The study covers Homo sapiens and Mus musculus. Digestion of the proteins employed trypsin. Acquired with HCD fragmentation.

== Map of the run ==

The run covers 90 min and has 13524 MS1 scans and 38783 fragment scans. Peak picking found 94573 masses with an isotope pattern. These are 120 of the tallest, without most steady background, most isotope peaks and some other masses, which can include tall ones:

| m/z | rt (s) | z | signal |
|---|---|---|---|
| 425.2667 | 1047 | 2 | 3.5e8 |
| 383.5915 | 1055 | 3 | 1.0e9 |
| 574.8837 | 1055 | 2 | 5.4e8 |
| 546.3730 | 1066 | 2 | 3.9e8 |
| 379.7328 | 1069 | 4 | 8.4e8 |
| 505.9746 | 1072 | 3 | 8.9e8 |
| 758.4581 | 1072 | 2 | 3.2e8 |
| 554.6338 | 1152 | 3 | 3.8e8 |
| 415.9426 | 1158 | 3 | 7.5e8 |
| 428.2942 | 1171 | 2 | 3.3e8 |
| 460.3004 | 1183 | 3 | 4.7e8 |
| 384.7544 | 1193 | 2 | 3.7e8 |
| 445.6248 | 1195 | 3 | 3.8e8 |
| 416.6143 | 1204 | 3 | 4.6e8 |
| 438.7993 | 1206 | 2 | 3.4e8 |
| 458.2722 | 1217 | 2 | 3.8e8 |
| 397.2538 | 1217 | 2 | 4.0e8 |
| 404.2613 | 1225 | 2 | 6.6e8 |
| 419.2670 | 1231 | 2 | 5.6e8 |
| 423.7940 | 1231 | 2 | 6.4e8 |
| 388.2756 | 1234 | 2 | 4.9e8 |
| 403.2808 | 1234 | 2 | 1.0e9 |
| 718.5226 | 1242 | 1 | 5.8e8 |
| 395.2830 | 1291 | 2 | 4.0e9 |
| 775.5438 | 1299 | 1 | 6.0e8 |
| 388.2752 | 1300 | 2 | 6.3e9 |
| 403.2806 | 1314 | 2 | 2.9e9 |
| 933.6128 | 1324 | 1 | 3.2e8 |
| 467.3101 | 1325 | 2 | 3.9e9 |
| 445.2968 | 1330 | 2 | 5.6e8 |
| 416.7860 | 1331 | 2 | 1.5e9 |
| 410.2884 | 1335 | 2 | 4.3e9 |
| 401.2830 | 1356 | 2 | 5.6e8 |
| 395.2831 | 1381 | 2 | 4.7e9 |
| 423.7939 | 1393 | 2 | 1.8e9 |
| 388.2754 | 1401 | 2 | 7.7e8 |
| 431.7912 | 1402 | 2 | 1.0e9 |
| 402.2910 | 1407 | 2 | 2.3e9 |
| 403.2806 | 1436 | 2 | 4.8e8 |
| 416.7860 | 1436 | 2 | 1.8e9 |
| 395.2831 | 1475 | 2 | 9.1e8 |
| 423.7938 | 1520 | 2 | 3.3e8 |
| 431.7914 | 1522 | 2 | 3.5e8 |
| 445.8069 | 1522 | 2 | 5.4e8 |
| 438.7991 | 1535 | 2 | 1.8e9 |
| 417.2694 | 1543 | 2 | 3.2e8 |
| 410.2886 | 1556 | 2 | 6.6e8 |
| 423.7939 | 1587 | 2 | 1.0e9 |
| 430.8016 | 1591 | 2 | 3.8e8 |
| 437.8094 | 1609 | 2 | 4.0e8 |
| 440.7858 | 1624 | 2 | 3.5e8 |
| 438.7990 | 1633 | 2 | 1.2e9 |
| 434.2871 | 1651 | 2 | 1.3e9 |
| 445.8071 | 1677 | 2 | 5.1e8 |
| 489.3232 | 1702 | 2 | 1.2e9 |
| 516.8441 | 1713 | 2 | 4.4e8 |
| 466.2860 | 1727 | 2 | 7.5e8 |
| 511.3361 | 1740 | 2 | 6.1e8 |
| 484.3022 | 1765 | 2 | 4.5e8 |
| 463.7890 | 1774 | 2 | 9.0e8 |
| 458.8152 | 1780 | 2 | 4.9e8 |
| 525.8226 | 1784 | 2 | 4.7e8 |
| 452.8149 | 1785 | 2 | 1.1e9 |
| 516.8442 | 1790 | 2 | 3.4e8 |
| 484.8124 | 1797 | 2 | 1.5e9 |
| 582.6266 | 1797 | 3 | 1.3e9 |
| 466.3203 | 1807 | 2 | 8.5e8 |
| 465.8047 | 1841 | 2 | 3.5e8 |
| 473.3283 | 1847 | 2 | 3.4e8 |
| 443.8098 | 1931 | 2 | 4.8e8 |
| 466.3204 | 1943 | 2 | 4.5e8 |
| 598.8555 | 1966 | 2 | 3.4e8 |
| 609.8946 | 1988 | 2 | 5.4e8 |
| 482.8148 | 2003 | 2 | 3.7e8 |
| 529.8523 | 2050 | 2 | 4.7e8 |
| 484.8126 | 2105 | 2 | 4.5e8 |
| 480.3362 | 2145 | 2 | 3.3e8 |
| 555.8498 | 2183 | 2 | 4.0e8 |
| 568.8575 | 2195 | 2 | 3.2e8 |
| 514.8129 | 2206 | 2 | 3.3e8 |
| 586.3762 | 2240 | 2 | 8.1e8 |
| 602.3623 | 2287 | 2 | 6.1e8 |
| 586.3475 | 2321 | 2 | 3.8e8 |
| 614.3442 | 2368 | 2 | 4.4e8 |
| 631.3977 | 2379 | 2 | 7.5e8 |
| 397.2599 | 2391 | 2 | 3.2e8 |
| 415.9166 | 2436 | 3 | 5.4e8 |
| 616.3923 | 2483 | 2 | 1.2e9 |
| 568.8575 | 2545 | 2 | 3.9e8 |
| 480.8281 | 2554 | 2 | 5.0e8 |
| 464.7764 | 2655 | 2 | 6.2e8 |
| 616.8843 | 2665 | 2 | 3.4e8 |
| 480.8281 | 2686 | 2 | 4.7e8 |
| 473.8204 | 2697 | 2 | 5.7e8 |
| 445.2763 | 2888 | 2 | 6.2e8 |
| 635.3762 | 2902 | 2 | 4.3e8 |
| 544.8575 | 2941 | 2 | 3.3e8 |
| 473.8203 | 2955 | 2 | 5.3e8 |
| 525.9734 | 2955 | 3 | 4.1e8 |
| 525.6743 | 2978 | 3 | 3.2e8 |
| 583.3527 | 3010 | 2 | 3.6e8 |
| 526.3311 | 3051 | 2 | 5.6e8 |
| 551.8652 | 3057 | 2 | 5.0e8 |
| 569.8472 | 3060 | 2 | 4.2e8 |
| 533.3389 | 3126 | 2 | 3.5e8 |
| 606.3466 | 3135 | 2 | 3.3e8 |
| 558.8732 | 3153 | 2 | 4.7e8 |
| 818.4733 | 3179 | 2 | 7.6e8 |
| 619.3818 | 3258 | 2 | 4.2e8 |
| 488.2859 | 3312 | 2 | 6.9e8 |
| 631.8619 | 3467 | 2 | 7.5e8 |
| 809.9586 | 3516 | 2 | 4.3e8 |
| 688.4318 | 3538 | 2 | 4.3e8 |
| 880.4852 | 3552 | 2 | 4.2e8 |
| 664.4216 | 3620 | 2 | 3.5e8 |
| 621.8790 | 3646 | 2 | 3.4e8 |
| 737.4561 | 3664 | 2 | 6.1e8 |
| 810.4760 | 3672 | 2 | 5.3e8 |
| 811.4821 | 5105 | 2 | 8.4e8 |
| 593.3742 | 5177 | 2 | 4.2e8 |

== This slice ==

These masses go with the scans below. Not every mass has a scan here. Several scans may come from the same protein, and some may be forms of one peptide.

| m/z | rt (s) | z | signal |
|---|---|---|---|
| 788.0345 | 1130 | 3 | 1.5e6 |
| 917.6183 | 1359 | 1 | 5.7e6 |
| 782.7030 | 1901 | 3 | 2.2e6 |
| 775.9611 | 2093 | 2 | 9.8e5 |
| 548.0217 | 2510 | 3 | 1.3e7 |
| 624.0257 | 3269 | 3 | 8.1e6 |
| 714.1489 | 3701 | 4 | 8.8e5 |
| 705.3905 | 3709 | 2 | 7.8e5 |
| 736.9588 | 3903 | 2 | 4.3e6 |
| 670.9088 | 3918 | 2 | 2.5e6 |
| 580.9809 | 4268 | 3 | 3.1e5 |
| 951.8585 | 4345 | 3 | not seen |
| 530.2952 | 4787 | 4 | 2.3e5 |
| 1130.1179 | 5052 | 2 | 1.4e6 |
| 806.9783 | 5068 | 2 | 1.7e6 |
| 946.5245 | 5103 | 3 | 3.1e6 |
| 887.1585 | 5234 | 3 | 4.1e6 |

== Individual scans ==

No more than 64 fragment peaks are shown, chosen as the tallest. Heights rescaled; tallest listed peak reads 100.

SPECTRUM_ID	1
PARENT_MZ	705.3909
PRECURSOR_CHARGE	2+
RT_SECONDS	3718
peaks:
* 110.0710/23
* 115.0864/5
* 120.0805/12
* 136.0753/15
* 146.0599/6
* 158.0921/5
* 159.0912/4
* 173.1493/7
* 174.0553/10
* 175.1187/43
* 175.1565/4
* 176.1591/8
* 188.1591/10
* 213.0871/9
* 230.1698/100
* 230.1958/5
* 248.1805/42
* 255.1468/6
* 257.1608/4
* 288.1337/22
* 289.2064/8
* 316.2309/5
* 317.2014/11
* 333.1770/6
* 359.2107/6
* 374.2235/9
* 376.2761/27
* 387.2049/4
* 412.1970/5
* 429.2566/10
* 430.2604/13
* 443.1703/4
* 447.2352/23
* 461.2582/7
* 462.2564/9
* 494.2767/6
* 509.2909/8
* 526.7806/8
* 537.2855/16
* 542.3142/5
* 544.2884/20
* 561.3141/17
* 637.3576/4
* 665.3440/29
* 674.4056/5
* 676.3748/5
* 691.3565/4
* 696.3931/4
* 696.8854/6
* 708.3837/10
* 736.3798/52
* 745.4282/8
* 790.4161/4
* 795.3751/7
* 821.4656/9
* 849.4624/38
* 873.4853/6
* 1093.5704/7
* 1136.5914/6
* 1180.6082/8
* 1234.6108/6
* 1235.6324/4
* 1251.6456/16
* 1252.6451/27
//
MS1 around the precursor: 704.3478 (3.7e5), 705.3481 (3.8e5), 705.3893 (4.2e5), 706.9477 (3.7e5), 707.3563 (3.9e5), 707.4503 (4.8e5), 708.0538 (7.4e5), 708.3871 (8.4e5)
Possible sequences: {"(+229.16)-SGYQALPW(+3.99)VR": 0.90}
From: AP-1 complex subunit mu-1 (Ap1m1, P35585) (or a close relative)
Explained peaks:
mz,ion
175.1187,y1
561.3141,y4
674.4056,y5
745.4282,y6
873.4853,y7
1093.5704,y9
317.2014,b1
374.2235,b2
537.2855,b3
665.3440,b4
736.3798,b5
849.4624,b6
1136.5914,b8
158.0921,y1-NH3
257.1608,y2-NH3
447.2352,y3-NH3
544.2884,y4-NH3
289.2064,a1
509.2909,a3
708.3837,a5
821.4656,a6
696.3931,p-H2O++
696.8854,p-NH3++
288.1337,int(PW(+3.99))
387.2049,int(PW(+3.99)V)
136.0753,imm Y
159.0912,imm W
230.1698,tag ion

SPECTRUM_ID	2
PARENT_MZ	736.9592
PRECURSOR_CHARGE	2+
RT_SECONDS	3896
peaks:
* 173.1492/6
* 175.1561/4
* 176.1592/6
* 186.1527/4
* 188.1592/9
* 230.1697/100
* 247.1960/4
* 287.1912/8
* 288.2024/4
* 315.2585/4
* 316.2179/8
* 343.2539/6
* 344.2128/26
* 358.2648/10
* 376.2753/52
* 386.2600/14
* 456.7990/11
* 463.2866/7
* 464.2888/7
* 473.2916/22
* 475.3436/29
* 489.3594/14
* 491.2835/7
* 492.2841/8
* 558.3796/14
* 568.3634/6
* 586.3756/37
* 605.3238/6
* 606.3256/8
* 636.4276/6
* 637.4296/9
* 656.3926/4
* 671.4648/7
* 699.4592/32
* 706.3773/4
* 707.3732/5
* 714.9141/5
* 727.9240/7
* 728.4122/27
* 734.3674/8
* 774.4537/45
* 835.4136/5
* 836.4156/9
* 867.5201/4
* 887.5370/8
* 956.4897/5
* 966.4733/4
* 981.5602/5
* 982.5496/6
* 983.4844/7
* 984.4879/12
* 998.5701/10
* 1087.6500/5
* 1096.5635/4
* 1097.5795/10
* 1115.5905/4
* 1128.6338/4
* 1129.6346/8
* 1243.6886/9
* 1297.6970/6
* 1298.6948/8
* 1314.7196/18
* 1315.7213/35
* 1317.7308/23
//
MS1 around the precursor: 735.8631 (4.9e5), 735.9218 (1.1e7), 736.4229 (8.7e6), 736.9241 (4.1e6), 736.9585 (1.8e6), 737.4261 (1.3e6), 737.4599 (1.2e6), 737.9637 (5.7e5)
Possible sequences: {"(+229.16)-GVSLLPSDVK(+229.16)": 0.99}
From: Putative helicase MOV-10 (Mov10, P23249)
Explained peaks:
mz,ion
376.2753,y1
475.3436,y2
774.4537,y5
887.5370,y6
1087.6500,y8
287.1912,b1
386.2600,b2
473.2916,b3
586.3756,b4
699.4592,b5
998.5701,b8
568.3634,b4-H2O
358.2648,a2
558.3796,a4
671.4648,a5
230.1697,tag ion
Apparently also in the isolation window: (+229.16)-NFNETFLK(+229.16), charge 2, m/z 735.92; its peaks: y2 489.3594, b2 491.2835, b3 605.3238, y3 636.4276, b4 734.3674, b5 835.4136

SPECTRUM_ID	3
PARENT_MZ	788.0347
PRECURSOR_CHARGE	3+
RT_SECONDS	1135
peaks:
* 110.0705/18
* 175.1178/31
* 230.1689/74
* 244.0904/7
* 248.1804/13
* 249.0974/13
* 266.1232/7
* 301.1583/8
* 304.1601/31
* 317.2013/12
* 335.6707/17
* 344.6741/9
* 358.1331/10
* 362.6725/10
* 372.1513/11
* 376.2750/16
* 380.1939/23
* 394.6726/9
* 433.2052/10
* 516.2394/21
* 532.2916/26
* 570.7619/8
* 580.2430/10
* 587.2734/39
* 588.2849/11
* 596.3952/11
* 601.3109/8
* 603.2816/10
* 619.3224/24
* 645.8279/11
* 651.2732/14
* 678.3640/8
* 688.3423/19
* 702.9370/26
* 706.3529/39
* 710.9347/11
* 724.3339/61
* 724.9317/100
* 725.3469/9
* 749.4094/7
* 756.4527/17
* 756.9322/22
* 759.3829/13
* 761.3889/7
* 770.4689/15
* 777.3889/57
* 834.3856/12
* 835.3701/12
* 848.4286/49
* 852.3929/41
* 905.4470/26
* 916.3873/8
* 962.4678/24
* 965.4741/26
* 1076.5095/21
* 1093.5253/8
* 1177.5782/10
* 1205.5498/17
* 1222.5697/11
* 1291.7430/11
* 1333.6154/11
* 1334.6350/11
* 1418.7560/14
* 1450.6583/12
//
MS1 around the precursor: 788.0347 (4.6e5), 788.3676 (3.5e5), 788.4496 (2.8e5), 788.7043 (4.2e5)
Possible sequences: {"(+229.16)-SSQSSAAGGNEQLQHAM(+15.99)EER": 0.99}
From: Golgin subfamily A member 2 (Golga2, Q921M4)
Explained peaks:
mz,ion
175.1178,y1
304.1601,y2
433.2052,y3
580.2430,y4
651.2732,y5
394.6726,y6++
916.3873,y7
317.2013,b1
532.2916,b3
619.3224,b4
706.3529,b5
777.3889,b6
848.4286,b7
905.4470,b8
962.4678,b9
1076.5095,b10
1205.5498,b11
1333.6154,b12
516.2394,y4-CH4SO
587.2734,y5-CH4SO
724.3339,y6-CH4SO
362.6725,y6-CH4SO++
852.3929,y7-CH4SO
965.4741,y8-CH4SO
570.7619,y9-NH3++
1222.5697,y10-CH4SO
1450.6583,y13-CH4SO
601.3109,b4-H2O
688.3423,b5-H2O
759.3829,b6-H2O
358.1331,int(GGNE)
372.1513,int(NEQ)
110.0705,imm H
230.1689,tag ion

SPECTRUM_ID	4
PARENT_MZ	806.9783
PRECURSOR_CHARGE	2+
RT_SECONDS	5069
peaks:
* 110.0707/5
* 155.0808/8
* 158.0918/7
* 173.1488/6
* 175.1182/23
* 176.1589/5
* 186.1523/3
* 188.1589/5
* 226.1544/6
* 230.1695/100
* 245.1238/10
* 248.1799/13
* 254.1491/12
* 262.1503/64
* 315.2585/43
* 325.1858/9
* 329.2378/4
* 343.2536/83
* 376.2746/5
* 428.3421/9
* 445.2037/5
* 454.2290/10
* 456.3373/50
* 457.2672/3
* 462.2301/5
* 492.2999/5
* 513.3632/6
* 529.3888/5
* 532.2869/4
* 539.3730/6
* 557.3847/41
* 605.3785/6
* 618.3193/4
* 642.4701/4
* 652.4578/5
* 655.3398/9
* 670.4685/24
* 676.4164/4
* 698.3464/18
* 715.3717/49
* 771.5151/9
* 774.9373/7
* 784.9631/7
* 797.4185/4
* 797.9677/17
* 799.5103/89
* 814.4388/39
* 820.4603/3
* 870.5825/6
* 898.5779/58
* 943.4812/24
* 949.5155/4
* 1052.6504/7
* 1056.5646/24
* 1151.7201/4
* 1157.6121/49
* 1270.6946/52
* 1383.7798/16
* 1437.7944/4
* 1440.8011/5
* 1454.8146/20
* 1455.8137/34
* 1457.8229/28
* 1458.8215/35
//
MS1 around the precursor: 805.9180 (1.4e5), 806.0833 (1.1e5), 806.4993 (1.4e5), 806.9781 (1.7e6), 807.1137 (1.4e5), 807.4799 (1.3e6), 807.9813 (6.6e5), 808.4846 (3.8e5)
Possible sequences: {"(+229.16)-LLTLEVPGVAESR": 0.99}
From: Putative helicase MOV-10 (Mov10, P23249)
Explained peaks:
mz,ion
175.1182,y1
262.1503,y2
462.2301,y4
618.3193,y6
715.3717,y7
814.4388,y8
943.4812,y9
1056.5646,y10
1157.6121,y11
1270.6946,y12
343.2536,b1
456.3373,b2
557.3847,b3
670.4685,b4
799.5103,b5
898.5779,b6
1052.6504,b8
1151.7201,b9
158.0918,y1-NH3
245.1238,y2-NH3
445.2037,y4-NH3
698.3464,y7-NH3
797.4185,y8-NH3
539.3730,b3-H2O
652.4578,b4-H2O
315.2585,a1
428.3421,a2
529.3888,a3
642.4701,a4
771.5151,a5
870.5825,a6
797.9677,p-H2O++
155.0808,int(PG)
254.1491,int(VPG)
325.1858,int(PGVA)
454.2290,int(PGVAE)
457.2672,int(LTLE)
230.1695,tag ion

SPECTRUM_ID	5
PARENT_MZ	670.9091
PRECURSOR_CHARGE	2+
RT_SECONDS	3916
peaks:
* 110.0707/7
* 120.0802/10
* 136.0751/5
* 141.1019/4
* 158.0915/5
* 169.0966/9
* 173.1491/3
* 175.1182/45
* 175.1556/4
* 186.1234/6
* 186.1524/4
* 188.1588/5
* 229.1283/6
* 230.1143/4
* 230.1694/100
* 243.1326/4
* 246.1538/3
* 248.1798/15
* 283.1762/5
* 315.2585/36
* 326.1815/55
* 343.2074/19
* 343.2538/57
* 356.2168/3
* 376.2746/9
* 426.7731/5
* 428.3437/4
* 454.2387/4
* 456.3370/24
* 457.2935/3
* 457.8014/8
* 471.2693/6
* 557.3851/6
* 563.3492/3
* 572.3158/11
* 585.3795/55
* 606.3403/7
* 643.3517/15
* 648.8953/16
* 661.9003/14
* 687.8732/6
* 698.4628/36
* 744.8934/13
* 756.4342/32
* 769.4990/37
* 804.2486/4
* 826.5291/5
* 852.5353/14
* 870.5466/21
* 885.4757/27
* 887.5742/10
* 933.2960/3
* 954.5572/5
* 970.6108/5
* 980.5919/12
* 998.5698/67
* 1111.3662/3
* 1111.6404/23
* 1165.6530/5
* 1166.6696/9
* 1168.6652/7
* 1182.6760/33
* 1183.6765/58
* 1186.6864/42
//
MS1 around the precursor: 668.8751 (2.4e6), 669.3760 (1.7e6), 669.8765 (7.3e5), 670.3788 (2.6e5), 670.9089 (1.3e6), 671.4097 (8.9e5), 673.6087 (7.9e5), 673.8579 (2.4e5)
Possible sequences: {"(+229.16)-LLELATQPAR": 0.99}
From: Transmembrane protein 192 (Tmem192, Q9CXT7)
Explained peaks:
mz,ion
175.1182,y1
246.1538,y2
343.2074,y3
471.2693,y4
572.3158,y5
643.3517,y6
756.4342,y7
885.4757,y8
343.2538,b1
456.3370,b2
585.3795,b3
698.4628,b4
769.4990,b5
870.5466,b6
158.0915,y1-NH3
229.1283,y2-NH3
326.1815,y3-NH3
454.2387,y4-NH3
852.5353,b6-H2O
980.5919,b7-H2O
315.2585,a1
428.3437,a2
557.3851,a3
661.9003,p-H2O++
141.1019,int(PA-CO)
169.0966,int(PA)
230.1143,int(TQ)
243.1326,int(LE)
356.2168,int(LEL)
230.1694,tag ion

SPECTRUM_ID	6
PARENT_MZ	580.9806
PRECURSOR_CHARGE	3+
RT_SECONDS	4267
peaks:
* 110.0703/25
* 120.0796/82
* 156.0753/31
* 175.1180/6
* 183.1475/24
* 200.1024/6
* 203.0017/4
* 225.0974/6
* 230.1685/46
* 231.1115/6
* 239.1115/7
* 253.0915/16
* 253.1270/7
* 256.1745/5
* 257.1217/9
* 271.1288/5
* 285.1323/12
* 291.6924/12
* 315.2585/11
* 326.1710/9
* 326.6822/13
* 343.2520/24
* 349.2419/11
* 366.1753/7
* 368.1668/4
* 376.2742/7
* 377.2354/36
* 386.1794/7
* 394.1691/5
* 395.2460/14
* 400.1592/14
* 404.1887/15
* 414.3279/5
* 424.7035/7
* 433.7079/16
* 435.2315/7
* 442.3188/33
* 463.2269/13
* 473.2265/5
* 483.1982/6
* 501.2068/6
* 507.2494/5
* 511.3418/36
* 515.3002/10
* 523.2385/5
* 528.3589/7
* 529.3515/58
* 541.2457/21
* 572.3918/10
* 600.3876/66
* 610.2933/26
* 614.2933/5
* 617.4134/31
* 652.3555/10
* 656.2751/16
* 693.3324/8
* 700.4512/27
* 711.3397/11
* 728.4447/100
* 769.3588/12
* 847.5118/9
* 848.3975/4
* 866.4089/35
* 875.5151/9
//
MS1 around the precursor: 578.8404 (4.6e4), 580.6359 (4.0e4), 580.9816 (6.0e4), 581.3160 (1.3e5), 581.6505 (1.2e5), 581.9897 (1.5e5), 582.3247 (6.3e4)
Possible sequences: {"(+229.16)-LVSAQFPIDHFTH": 0.99}
From: Putative helicase MOV-10 (Mov10, P23249)
Explained peaks:
mz,ion
156.0753,y1
257.1217,y2
404.1887,y3
541.2457,y4
271.1288,y4++
656.2751,y5
769.3588,y6
866.4089,y7
433.7079,y7++
343.2520,b1
442.3188,b2
529.3515,b3
600.3876,b4
728.4447,b5
875.5151,b6
239.1115,y2-H2O
386.1794,y3-H2O
523.2385,y4-H2O
848.3975,y7-H2O
424.7035,y7-H2O++
511.3418,b3-H2O
315.2585,a1
414.3279,a2
572.3918,a4
700.4512,a5
847.5118,a6
200.1024,int(AQ)
225.0974,int(DH-CO)
253.0915,int(DH)
285.1323,int(HF)
326.1710,int(PID)
366.1753,int(IDH)
400.1592,int(DHF)
463.2269,int(PIDH)
501.2068,int(DHFT)
610.2933,int(PIDHF)
711.3397,int(PIDHFT)
110.0703,imm H
120.0796,imm F
230.1685,tag ion

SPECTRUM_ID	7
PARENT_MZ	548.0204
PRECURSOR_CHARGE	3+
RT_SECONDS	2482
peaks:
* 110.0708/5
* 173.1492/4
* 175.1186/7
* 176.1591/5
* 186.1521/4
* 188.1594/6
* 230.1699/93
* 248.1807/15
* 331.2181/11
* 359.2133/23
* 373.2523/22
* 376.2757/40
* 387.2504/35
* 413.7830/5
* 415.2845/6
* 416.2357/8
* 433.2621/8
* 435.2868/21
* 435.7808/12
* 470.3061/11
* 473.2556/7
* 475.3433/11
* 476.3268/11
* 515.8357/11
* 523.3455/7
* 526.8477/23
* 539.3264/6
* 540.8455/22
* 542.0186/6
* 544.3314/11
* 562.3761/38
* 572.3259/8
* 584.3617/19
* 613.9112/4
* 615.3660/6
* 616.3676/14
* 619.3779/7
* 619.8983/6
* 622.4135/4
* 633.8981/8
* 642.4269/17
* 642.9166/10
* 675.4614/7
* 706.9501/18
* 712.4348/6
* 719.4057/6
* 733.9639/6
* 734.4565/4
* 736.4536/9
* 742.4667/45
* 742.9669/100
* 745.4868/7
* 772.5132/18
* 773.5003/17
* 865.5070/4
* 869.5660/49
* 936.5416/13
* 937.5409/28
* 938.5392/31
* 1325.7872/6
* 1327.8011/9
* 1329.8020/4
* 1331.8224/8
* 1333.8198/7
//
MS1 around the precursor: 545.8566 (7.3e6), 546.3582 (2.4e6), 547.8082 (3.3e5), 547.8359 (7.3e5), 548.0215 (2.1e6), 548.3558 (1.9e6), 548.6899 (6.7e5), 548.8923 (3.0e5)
Possible sequences: {"(+229.16)-EGK(+229.16)PPISVK(+229.16)": 0.99}
From: AP-1 complex subunit mu-1 (Ap1m1, P35585)
Explained peaks:
mz,ion
376.2757,y1
475.3433,y2
562.3761,y3
675.4614,y4
772.5132,y5
869.5660,y6
435.2868,y6++
613.9112,y7++
642.4269,y8++
359.2133,b1
416.2357,b2
773.5003,b3
387.2504,b3++
435.7808,b4++
540.8455,b6++
584.3617,b7++
633.8981,b8++
331.2181,a1
542.0186,p-H2O+++
230.1699,tag ion

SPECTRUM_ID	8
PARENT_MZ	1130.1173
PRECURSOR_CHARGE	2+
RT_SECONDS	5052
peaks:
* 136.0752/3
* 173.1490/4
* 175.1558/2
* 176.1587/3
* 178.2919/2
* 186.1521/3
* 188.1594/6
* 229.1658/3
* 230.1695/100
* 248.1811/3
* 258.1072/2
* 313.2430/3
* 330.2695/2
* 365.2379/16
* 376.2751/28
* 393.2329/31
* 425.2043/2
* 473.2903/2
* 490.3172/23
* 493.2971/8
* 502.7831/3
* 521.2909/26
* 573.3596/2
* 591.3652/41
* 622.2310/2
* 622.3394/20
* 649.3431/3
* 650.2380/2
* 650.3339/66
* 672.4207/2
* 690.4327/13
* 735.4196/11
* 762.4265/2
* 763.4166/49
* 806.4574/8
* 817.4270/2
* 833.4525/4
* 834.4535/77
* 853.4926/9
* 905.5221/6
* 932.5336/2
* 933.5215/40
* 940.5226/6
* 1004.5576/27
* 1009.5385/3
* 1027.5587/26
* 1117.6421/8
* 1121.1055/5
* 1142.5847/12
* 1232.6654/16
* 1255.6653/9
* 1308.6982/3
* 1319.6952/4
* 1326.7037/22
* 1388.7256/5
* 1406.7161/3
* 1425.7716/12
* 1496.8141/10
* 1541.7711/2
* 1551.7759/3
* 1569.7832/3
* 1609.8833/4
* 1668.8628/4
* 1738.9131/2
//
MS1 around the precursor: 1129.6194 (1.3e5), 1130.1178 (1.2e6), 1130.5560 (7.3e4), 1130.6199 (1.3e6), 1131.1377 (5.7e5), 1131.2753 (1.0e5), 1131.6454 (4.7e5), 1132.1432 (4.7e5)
Possible sequences: {"(+229.16)-YQELAVALDSSYVTNK(+229.16)": 0.99}
From: Golgin subfamily A member 2 (Golga2, Q921M4)
Explained peaks:
mz,ion
376.2751,y1
490.3172,y2
591.3652,y3
690.4327,y4
853.4926,y5
940.5226,y6
1027.5587,y7
1142.5847,y8
1255.6653,y9
1326.7037,y10
1425.7716,y11
1496.8141,y12
1609.8833,y13
393.2329,b1
521.2909,b2
650.3339,b3
763.4166,b4
834.4535,b5
933.5215,b6
1004.5576,b7
1117.6421,b8
1232.6654,b9
1319.6952,b10
1569.7832,b12
1668.8628,b13
473.2903,y2-NH3
573.3596,y3-H2O
672.4207,y4-H2O
1009.5385,y7-H2O
1308.6982,y10-H2O
817.4270,b5-NH3
1388.7256,b11-H2O
1551.7759,b12-H2O
365.2379,a1
493.2971,a2
622.3394,a3
735.4196,a4
806.4574,a5
905.5221,a6
1121.1055,p-H2O++
258.1072,int(QE)
136.0752,imm Y
230.1695,tag ion

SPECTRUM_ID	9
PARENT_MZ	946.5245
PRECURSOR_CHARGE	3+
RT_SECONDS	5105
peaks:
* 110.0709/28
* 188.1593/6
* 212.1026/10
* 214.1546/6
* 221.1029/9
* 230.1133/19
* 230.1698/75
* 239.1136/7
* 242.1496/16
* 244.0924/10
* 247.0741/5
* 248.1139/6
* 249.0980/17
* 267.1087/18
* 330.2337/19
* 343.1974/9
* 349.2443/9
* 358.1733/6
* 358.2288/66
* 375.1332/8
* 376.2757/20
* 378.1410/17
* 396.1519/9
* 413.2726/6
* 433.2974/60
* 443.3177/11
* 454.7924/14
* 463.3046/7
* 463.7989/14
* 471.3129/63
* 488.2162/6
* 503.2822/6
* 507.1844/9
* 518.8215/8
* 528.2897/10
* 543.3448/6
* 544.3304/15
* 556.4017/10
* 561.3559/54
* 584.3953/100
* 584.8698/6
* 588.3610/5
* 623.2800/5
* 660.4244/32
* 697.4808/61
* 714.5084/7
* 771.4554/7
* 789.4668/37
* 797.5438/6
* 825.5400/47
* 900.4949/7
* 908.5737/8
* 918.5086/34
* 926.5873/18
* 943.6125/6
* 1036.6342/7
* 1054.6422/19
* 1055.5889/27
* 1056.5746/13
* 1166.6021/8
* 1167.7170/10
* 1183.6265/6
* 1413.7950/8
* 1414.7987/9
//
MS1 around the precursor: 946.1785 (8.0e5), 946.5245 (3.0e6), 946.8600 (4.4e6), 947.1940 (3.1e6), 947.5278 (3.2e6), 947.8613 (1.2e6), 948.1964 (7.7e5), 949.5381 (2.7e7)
Possible sequences: {"(+229.16)-QLLLQTQLMDQLQHEEVQGK(+229.16)": 0.99}
From: Golgin subfamily A member 2 (Golga2, Q921M4)
Explained peaks:
mz,ion
376.2757,y1
433.2974,y2
561.3559,y3
660.4244,y4
789.4668,y5
918.5086,y6
528.2897,y7++
1183.6265,y8
358.2288,b1
471.3129,b2
584.3953,b3
697.4808,b4
825.5400,b5
926.5873,b6
1054.6422,b7
1413.7950,b10
543.3448,y3-H2O
544.3304,y3-NH3
771.4554,y5-H2O
900.4949,y6-H2O
1166.6021,y8-NH3
908.5737,b6-H2O
1036.6342,b7-H2O
330.2337,a1
443.3177,a2
556.4017,a3
797.5438,a5
212.1026,int(QT-H2O)
214.1546,int(LQ-CO)
230.1133,int(QT)
239.1136,int(HE-CO)
242.1496,int(LQ)
244.0924,int(DQ)
247.0741,int(MD)
249.0980,int(HE-H2O)
267.1087,int(HE)
343.1974,int(LQT)
358.1733,int(QTQ)
375.1332,int(MDQ)
378.1410,int(HEE-H2O)
396.1519,int(HEE)
488.2162,int(QLMD)
110.0709,imm H
230.1698,tag ion
1414.7987,b10 13C

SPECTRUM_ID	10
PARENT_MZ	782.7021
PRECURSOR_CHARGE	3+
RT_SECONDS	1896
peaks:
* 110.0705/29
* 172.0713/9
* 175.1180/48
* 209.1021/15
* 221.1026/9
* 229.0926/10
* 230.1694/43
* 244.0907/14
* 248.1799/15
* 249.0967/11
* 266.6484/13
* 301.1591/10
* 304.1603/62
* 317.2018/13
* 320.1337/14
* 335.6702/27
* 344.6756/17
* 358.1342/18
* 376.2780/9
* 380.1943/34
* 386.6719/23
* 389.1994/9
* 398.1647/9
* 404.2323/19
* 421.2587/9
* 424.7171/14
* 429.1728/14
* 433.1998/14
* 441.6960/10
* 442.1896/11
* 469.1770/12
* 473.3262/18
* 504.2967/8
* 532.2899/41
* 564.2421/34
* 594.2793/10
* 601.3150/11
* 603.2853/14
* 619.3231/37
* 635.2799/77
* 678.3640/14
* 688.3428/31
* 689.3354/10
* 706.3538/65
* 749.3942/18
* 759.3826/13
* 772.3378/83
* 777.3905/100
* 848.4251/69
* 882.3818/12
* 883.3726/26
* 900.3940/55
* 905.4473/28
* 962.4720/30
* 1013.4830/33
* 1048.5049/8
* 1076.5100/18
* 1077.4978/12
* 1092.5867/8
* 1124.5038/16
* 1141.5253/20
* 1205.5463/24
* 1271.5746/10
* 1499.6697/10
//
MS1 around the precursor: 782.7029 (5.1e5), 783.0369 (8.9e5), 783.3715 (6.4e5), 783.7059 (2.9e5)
Compared with scan 3, this peptide measures about 16.00 Da lighter. The peaks in common include scan 3's b7, b8, b9, b10, b11, y1, y2 and y3. Moved by the same mass, divided by the ion's charge: scan 3's y4 to 564.2421, y5 to 635.2799, y6++ to 386.6719, y7 to 900.3940.
Possible sequences: {"(+229.16)-SSQSSAAGGNEQLQHAMEER": 0.99}
From: Golgin subfamily A member 2 (Golga2, Q921M4)
Explained peaks:
mz,ion
175.1180,y1
304.1603,y2
433.1998,y3
564.2421,y4
635.2799,y5
772.3378,y6
386.6719,y6++
900.3940,y7
1013.4830,y8
317.2018,b1
404.2323,b2
532.2899,b3
619.3231,b4
706.3538,b5
777.3905,b6
848.4251,b7
905.4473,b8
962.4720,b9
1076.5100,b10
1205.5463,b11
882.3818,y7-H2O
883.3726,y7-NH3
441.6960,y7-H2O++
442.1896,y7-NH3++
1124.5038,y9-NH3
601.3150,b4-H2O
688.3428,b5-H2O
759.3826,b6-H2O
504.2967,a3
749.3942,a6
172.0713,int(GN)
209.1021,int(HA)
229.0926,int(GGN)
244.0907,int(NE)
358.1342,int(GGNE)
429.1728,int(GNEQ)
110.0705,imm H
230.1694,tag ion

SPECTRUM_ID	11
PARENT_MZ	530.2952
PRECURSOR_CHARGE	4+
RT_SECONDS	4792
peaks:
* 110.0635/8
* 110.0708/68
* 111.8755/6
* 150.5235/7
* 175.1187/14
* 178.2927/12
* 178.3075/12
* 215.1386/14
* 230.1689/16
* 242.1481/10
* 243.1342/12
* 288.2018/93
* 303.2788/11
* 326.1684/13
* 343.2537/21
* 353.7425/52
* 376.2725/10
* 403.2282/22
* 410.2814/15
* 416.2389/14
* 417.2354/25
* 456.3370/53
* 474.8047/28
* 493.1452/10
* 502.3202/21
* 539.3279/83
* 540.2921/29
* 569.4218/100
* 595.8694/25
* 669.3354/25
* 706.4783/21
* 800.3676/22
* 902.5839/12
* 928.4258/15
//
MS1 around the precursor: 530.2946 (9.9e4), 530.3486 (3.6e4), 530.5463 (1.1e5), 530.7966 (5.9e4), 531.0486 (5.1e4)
Possible sequences: {"(+229.16)-LLLHLEELQMEHDIR": 0.99}
From: Putative helicase MOV-10 (Mov10, P23249)
Explained peaks:
mz,ion
175.1187,y1
288.2018,y2
403.2282,y3
540.2921,y4
669.3354,y5
800.3676,y6
928.4258,y7
343.2537,b1
456.3370,b2
569.4218,b3
706.4783,b4
353.7425,b4++
410.2814,b5++
474.8047,b6++
539.3279,b7++
595.8694,b8++
215.1386,int(LE-CO)
242.1481,int(LQ)
243.1342,int(LE)
110.0708,imm H
230.1689,tag ion

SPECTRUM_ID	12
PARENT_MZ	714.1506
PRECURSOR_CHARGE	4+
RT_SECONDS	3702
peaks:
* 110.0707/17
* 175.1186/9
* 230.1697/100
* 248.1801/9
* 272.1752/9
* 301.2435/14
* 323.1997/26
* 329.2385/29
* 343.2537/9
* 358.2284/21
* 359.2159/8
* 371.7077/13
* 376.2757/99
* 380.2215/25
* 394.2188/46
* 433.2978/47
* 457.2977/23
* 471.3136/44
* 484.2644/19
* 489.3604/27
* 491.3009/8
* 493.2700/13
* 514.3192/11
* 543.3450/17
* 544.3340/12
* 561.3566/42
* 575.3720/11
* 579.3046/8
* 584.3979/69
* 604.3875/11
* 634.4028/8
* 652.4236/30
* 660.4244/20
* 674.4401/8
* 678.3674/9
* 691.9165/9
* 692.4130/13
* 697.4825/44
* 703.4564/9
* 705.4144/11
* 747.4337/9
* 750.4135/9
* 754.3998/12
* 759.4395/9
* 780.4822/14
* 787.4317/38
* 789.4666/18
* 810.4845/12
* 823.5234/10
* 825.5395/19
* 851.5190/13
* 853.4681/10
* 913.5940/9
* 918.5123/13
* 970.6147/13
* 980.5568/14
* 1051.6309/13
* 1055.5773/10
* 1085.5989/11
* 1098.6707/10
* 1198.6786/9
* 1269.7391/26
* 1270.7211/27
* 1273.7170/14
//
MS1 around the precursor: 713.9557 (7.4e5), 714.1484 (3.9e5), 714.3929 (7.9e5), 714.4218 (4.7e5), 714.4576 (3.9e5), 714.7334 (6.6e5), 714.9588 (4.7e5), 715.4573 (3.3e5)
Compared with scan 9, this peptide measures about 16.02 Da heavier. Shared peaks include that scan's b4, b5, y1, y2, y3, y4, y5 and y6.
Possible sequences: {"(+229.16)-QLLLQTQLM(+15.99)DQLQHEEVQGK(+229.16)": 0.90}
From: Golgin subfamily A member 2 (Golga2, Q921M4)
Explained peaks:
mz,ion
376.2757,y1
433.2978,y2
561.3566,y3
660.4244,y4
789.4666,y5
918.5123,y6
1055.5773,y7
358.2284,b1
471.3136,b2
584.3979,b3
697.4825,b4
825.5395,b5
543.3450,y3-H2O
544.3340,y3-NH3
110.0707,imm H
230.1697,tag ion

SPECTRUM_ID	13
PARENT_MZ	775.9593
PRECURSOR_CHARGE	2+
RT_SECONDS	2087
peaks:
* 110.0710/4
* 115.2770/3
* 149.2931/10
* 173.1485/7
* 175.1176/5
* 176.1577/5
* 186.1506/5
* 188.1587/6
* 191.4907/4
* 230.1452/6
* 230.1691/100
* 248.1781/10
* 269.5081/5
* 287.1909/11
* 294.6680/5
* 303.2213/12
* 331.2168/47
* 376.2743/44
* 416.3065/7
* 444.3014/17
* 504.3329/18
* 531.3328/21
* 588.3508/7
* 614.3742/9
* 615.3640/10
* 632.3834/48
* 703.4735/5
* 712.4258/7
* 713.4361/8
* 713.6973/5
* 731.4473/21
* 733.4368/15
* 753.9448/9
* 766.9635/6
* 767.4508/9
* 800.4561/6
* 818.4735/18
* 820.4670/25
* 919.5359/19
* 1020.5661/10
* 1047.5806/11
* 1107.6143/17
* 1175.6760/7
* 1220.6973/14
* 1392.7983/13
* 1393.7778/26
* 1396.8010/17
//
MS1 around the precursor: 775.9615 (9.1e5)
Possible sequences: {"(+229.16)-TLSTVSTQQK(+229.16)": 0.99}
From: Golgin subfamily A member 2 (Golga2, Q921M4)
Explained peaks:
mz,ion
376.2743,y1
504.3329,y2
733.4368,y4
820.4670,y5
1107.6143,y8
1220.6973,y9
331.2168,b1
444.3014,b2
531.3328,b3
632.3834,b4
731.4473,b5
818.4735,b6
919.5359,b7
1047.5806,b8
615.3640,y3-NH3
614.3742,b4-H2O
713.4361,b5-H2O
303.2213,a1
416.3065,a2
766.9635,p-H2O++
767.4508,p-NH3++
230.1691,tag ion

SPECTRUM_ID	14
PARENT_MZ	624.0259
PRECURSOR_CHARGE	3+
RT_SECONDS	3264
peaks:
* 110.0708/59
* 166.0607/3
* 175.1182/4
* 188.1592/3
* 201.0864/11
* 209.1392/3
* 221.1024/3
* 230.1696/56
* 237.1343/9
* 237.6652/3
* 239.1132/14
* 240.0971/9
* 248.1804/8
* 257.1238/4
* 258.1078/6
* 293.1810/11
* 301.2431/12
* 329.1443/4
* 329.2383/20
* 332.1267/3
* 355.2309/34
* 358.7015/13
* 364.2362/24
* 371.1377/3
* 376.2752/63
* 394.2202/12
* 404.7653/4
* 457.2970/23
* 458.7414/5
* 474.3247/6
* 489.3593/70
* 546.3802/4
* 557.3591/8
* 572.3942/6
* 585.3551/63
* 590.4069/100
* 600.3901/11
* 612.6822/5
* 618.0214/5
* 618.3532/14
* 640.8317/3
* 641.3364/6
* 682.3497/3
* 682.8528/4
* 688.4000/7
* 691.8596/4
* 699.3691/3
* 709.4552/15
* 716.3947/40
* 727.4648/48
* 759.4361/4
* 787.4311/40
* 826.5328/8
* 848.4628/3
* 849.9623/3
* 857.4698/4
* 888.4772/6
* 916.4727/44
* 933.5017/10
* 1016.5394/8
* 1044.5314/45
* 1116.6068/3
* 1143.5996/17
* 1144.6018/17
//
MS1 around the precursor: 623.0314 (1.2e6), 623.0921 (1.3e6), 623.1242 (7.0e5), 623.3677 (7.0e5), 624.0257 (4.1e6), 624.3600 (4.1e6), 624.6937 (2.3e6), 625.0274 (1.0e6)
Possible sequences: {"(+229.16)-VQQMAEQVHTLK(+229.16)": 0.99}
From: Golgin subfamily A member 2 (Golga2, Q921M4)
Explained peaks:
mz,ion
376.2752,y1
489.3593,y2
590.4069,y3
727.4648,y4
364.2362,y4++
826.5328,y5
329.2383,b1
457.2970,b2
585.3551,b3
716.3947,b4
787.4311,b5
916.4727,b6
1044.5314,b7
1143.5996,b8
640.8317,b9++
572.3942,y3-H2O
709.4552,y4-H2O
355.2309,y4-H2O++
404.7653,y5-H2O++
699.3691,b4-NH3
682.3497,b10-H2O++
301.2431,a1
557.3591,a3
688.4000,a4
759.4361,a5
888.4772,a6
1016.5394,a7
618.0214,p-H2O+++
618.3532,p-NH3+++
201.0864,int(AE)
209.1392,int(VH-CO)
221.1024,int(HT-H2O)
237.1343,int(VH)
239.1132,int(HT)
240.0971,int(EQ-H2O)
257.1238,int(QQ)
258.1078,int(EQ)
329.1443,int(AEQ)
332.1267,int(MAE)
110.0708,imm H
230.1696,tag ion
682.8528,b10-H2O++ 13C
1144.6018,b8 13C

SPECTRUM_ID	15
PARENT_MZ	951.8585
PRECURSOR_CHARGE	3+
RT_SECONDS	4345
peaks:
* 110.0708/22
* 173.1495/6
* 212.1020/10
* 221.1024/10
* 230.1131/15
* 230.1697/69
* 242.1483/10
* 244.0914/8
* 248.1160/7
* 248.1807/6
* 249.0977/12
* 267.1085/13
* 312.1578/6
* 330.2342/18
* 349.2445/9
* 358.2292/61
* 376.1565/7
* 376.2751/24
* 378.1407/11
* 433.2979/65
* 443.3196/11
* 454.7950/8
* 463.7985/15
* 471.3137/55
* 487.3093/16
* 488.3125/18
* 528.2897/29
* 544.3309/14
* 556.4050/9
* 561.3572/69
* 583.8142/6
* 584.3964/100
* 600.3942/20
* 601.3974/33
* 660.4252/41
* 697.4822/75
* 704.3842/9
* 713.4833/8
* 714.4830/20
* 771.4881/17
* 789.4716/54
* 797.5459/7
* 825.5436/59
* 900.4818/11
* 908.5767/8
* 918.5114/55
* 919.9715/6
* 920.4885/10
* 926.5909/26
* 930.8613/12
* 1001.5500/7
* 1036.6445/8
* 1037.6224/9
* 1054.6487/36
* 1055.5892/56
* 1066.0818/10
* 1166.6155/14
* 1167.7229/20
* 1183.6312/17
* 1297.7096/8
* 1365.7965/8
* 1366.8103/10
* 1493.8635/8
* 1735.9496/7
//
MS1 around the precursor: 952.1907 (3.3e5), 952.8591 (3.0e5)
Same neutral mass as scan 12, in a different charge state, but 11 min later. Recurring here: scan 12's b4, b5, y1, y2, y3, y4, y5 and y6.
Possible sequences: {"(+229.16)-QLLLQTQLM(+15.99)DQLQHEEVQGK(+229.16)": 0.99}
From: Golgin subfamily A member 2 (Golga2, Q921M4)
Explained peaks:
mz,ion
376.2751,y1
433.2979,y2
561.3572,y3
660.4252,y4
789.4716,y5
918.5114,y6
528.2897,y7++
1183.6312,y8
358.2292,b1
471.3137,b2
584.3964,b3
697.4822,b4
825.5436,b5
926.5909,b6
1054.6487,b7
1167.7229,b8
544.3309,y3-NH3
704.3842,y10-NH3++
908.5767,b6-H2O
1036.6445,b7-H2O
1037.6224,b7-NH3
1365.7965,b10-CH4SO
1493.8635,b11-CH4SO
330.2342,a1
443.3196,a2
556.4050,a3
797.5459,a5
212.1020,int(QT-H2O)
230.1131,int(QT)
242.1483,int(LQ)
244.0914,int(DQ)
249.0977,int(HE-H2O)
267.1085,int(HE)
376.1565,int(LM(+15.99)D)
110.0708,imm H
230.1697,tag ion
1366.8103,b10-CH4SO 13C

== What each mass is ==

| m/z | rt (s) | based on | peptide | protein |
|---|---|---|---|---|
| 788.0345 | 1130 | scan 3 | (+229.16)-SSQSSAAGGNEQLQHAM(+15.99)EER | Golga2 |
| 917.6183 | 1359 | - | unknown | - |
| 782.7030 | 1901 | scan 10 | (+229.16)-SSQSSAAGGNEQLQHAMEER | Golga2 |
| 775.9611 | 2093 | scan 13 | (+229.16)-TLSTVSTQQK(+229.16) | Golga2 |
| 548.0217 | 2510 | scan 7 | (+229.16)-EGK(+229.16)PPISVK(+229.16) | Ap1m1 |
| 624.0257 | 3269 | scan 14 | (+229.16)-VQQMAEQVHTLK(+229.16) | Golga2 |
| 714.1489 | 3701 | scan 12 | (+229.16)-QLLLQTQLM(+15.99)DQLQHEEVQGK(+229.16) | Golga2 |
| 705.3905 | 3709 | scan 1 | (+229.16)-SGYQALPW(+3.99)VR | Ap1m1 (or a close relative) |
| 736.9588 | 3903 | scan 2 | (+229.16)-GVSLLPSDVK(+229.16) | Mov10 |
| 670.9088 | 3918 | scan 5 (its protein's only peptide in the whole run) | (+229.16)-LLELATQPAR | Tmem192 (rests on one peptide) |
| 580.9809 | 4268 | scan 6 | (+229.16)-LVSAQFPIDHFTH | Mov10 |
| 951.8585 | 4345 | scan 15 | (+229.16)-QLLLQTQLM(+15.99)DQLQHEEVQGK(+229.16) | Golga2 |
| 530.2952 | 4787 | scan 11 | (+229.16)-LLLHLEELQMEHDIR | Mov10 |
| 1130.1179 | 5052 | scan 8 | (+229.16)-YQELAVALDSSYVTNK(+229.16) | Golga2 |
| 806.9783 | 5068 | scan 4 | (+229.16)-LLTLEVPGVAESR | Mov10 |
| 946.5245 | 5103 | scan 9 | (+229.16)-QLLLQTQLMDQLQHEEVQGK(+229.16) | Golga2 |
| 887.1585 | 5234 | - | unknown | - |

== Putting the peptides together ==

- Scans 1 and 7: 2 peptides of AP-1 complex subunit mu-1 (Ap1m1, P35585). These scans cover residues 371-379 and 401-410 of its 423 residues. 1 of the peptides could also come from a close relative.
- Scans 2, 4, 6 and 11: 4 peptides of Putative helicase MOV-10 (Mov10, P23249). These scans cover residues 343-357, 377-389, 481-490 and 630-642 of its 1004 residues.
- Scans 3, 8, 9, 10, 12, 13, 14 and 15: 5 peptides of Golgin subfamily A member 2 (Golga2, Q921M4). These scans cover residues 159-174, 271-280, 353-372, 411-422 and 646-665 of its 999 residues.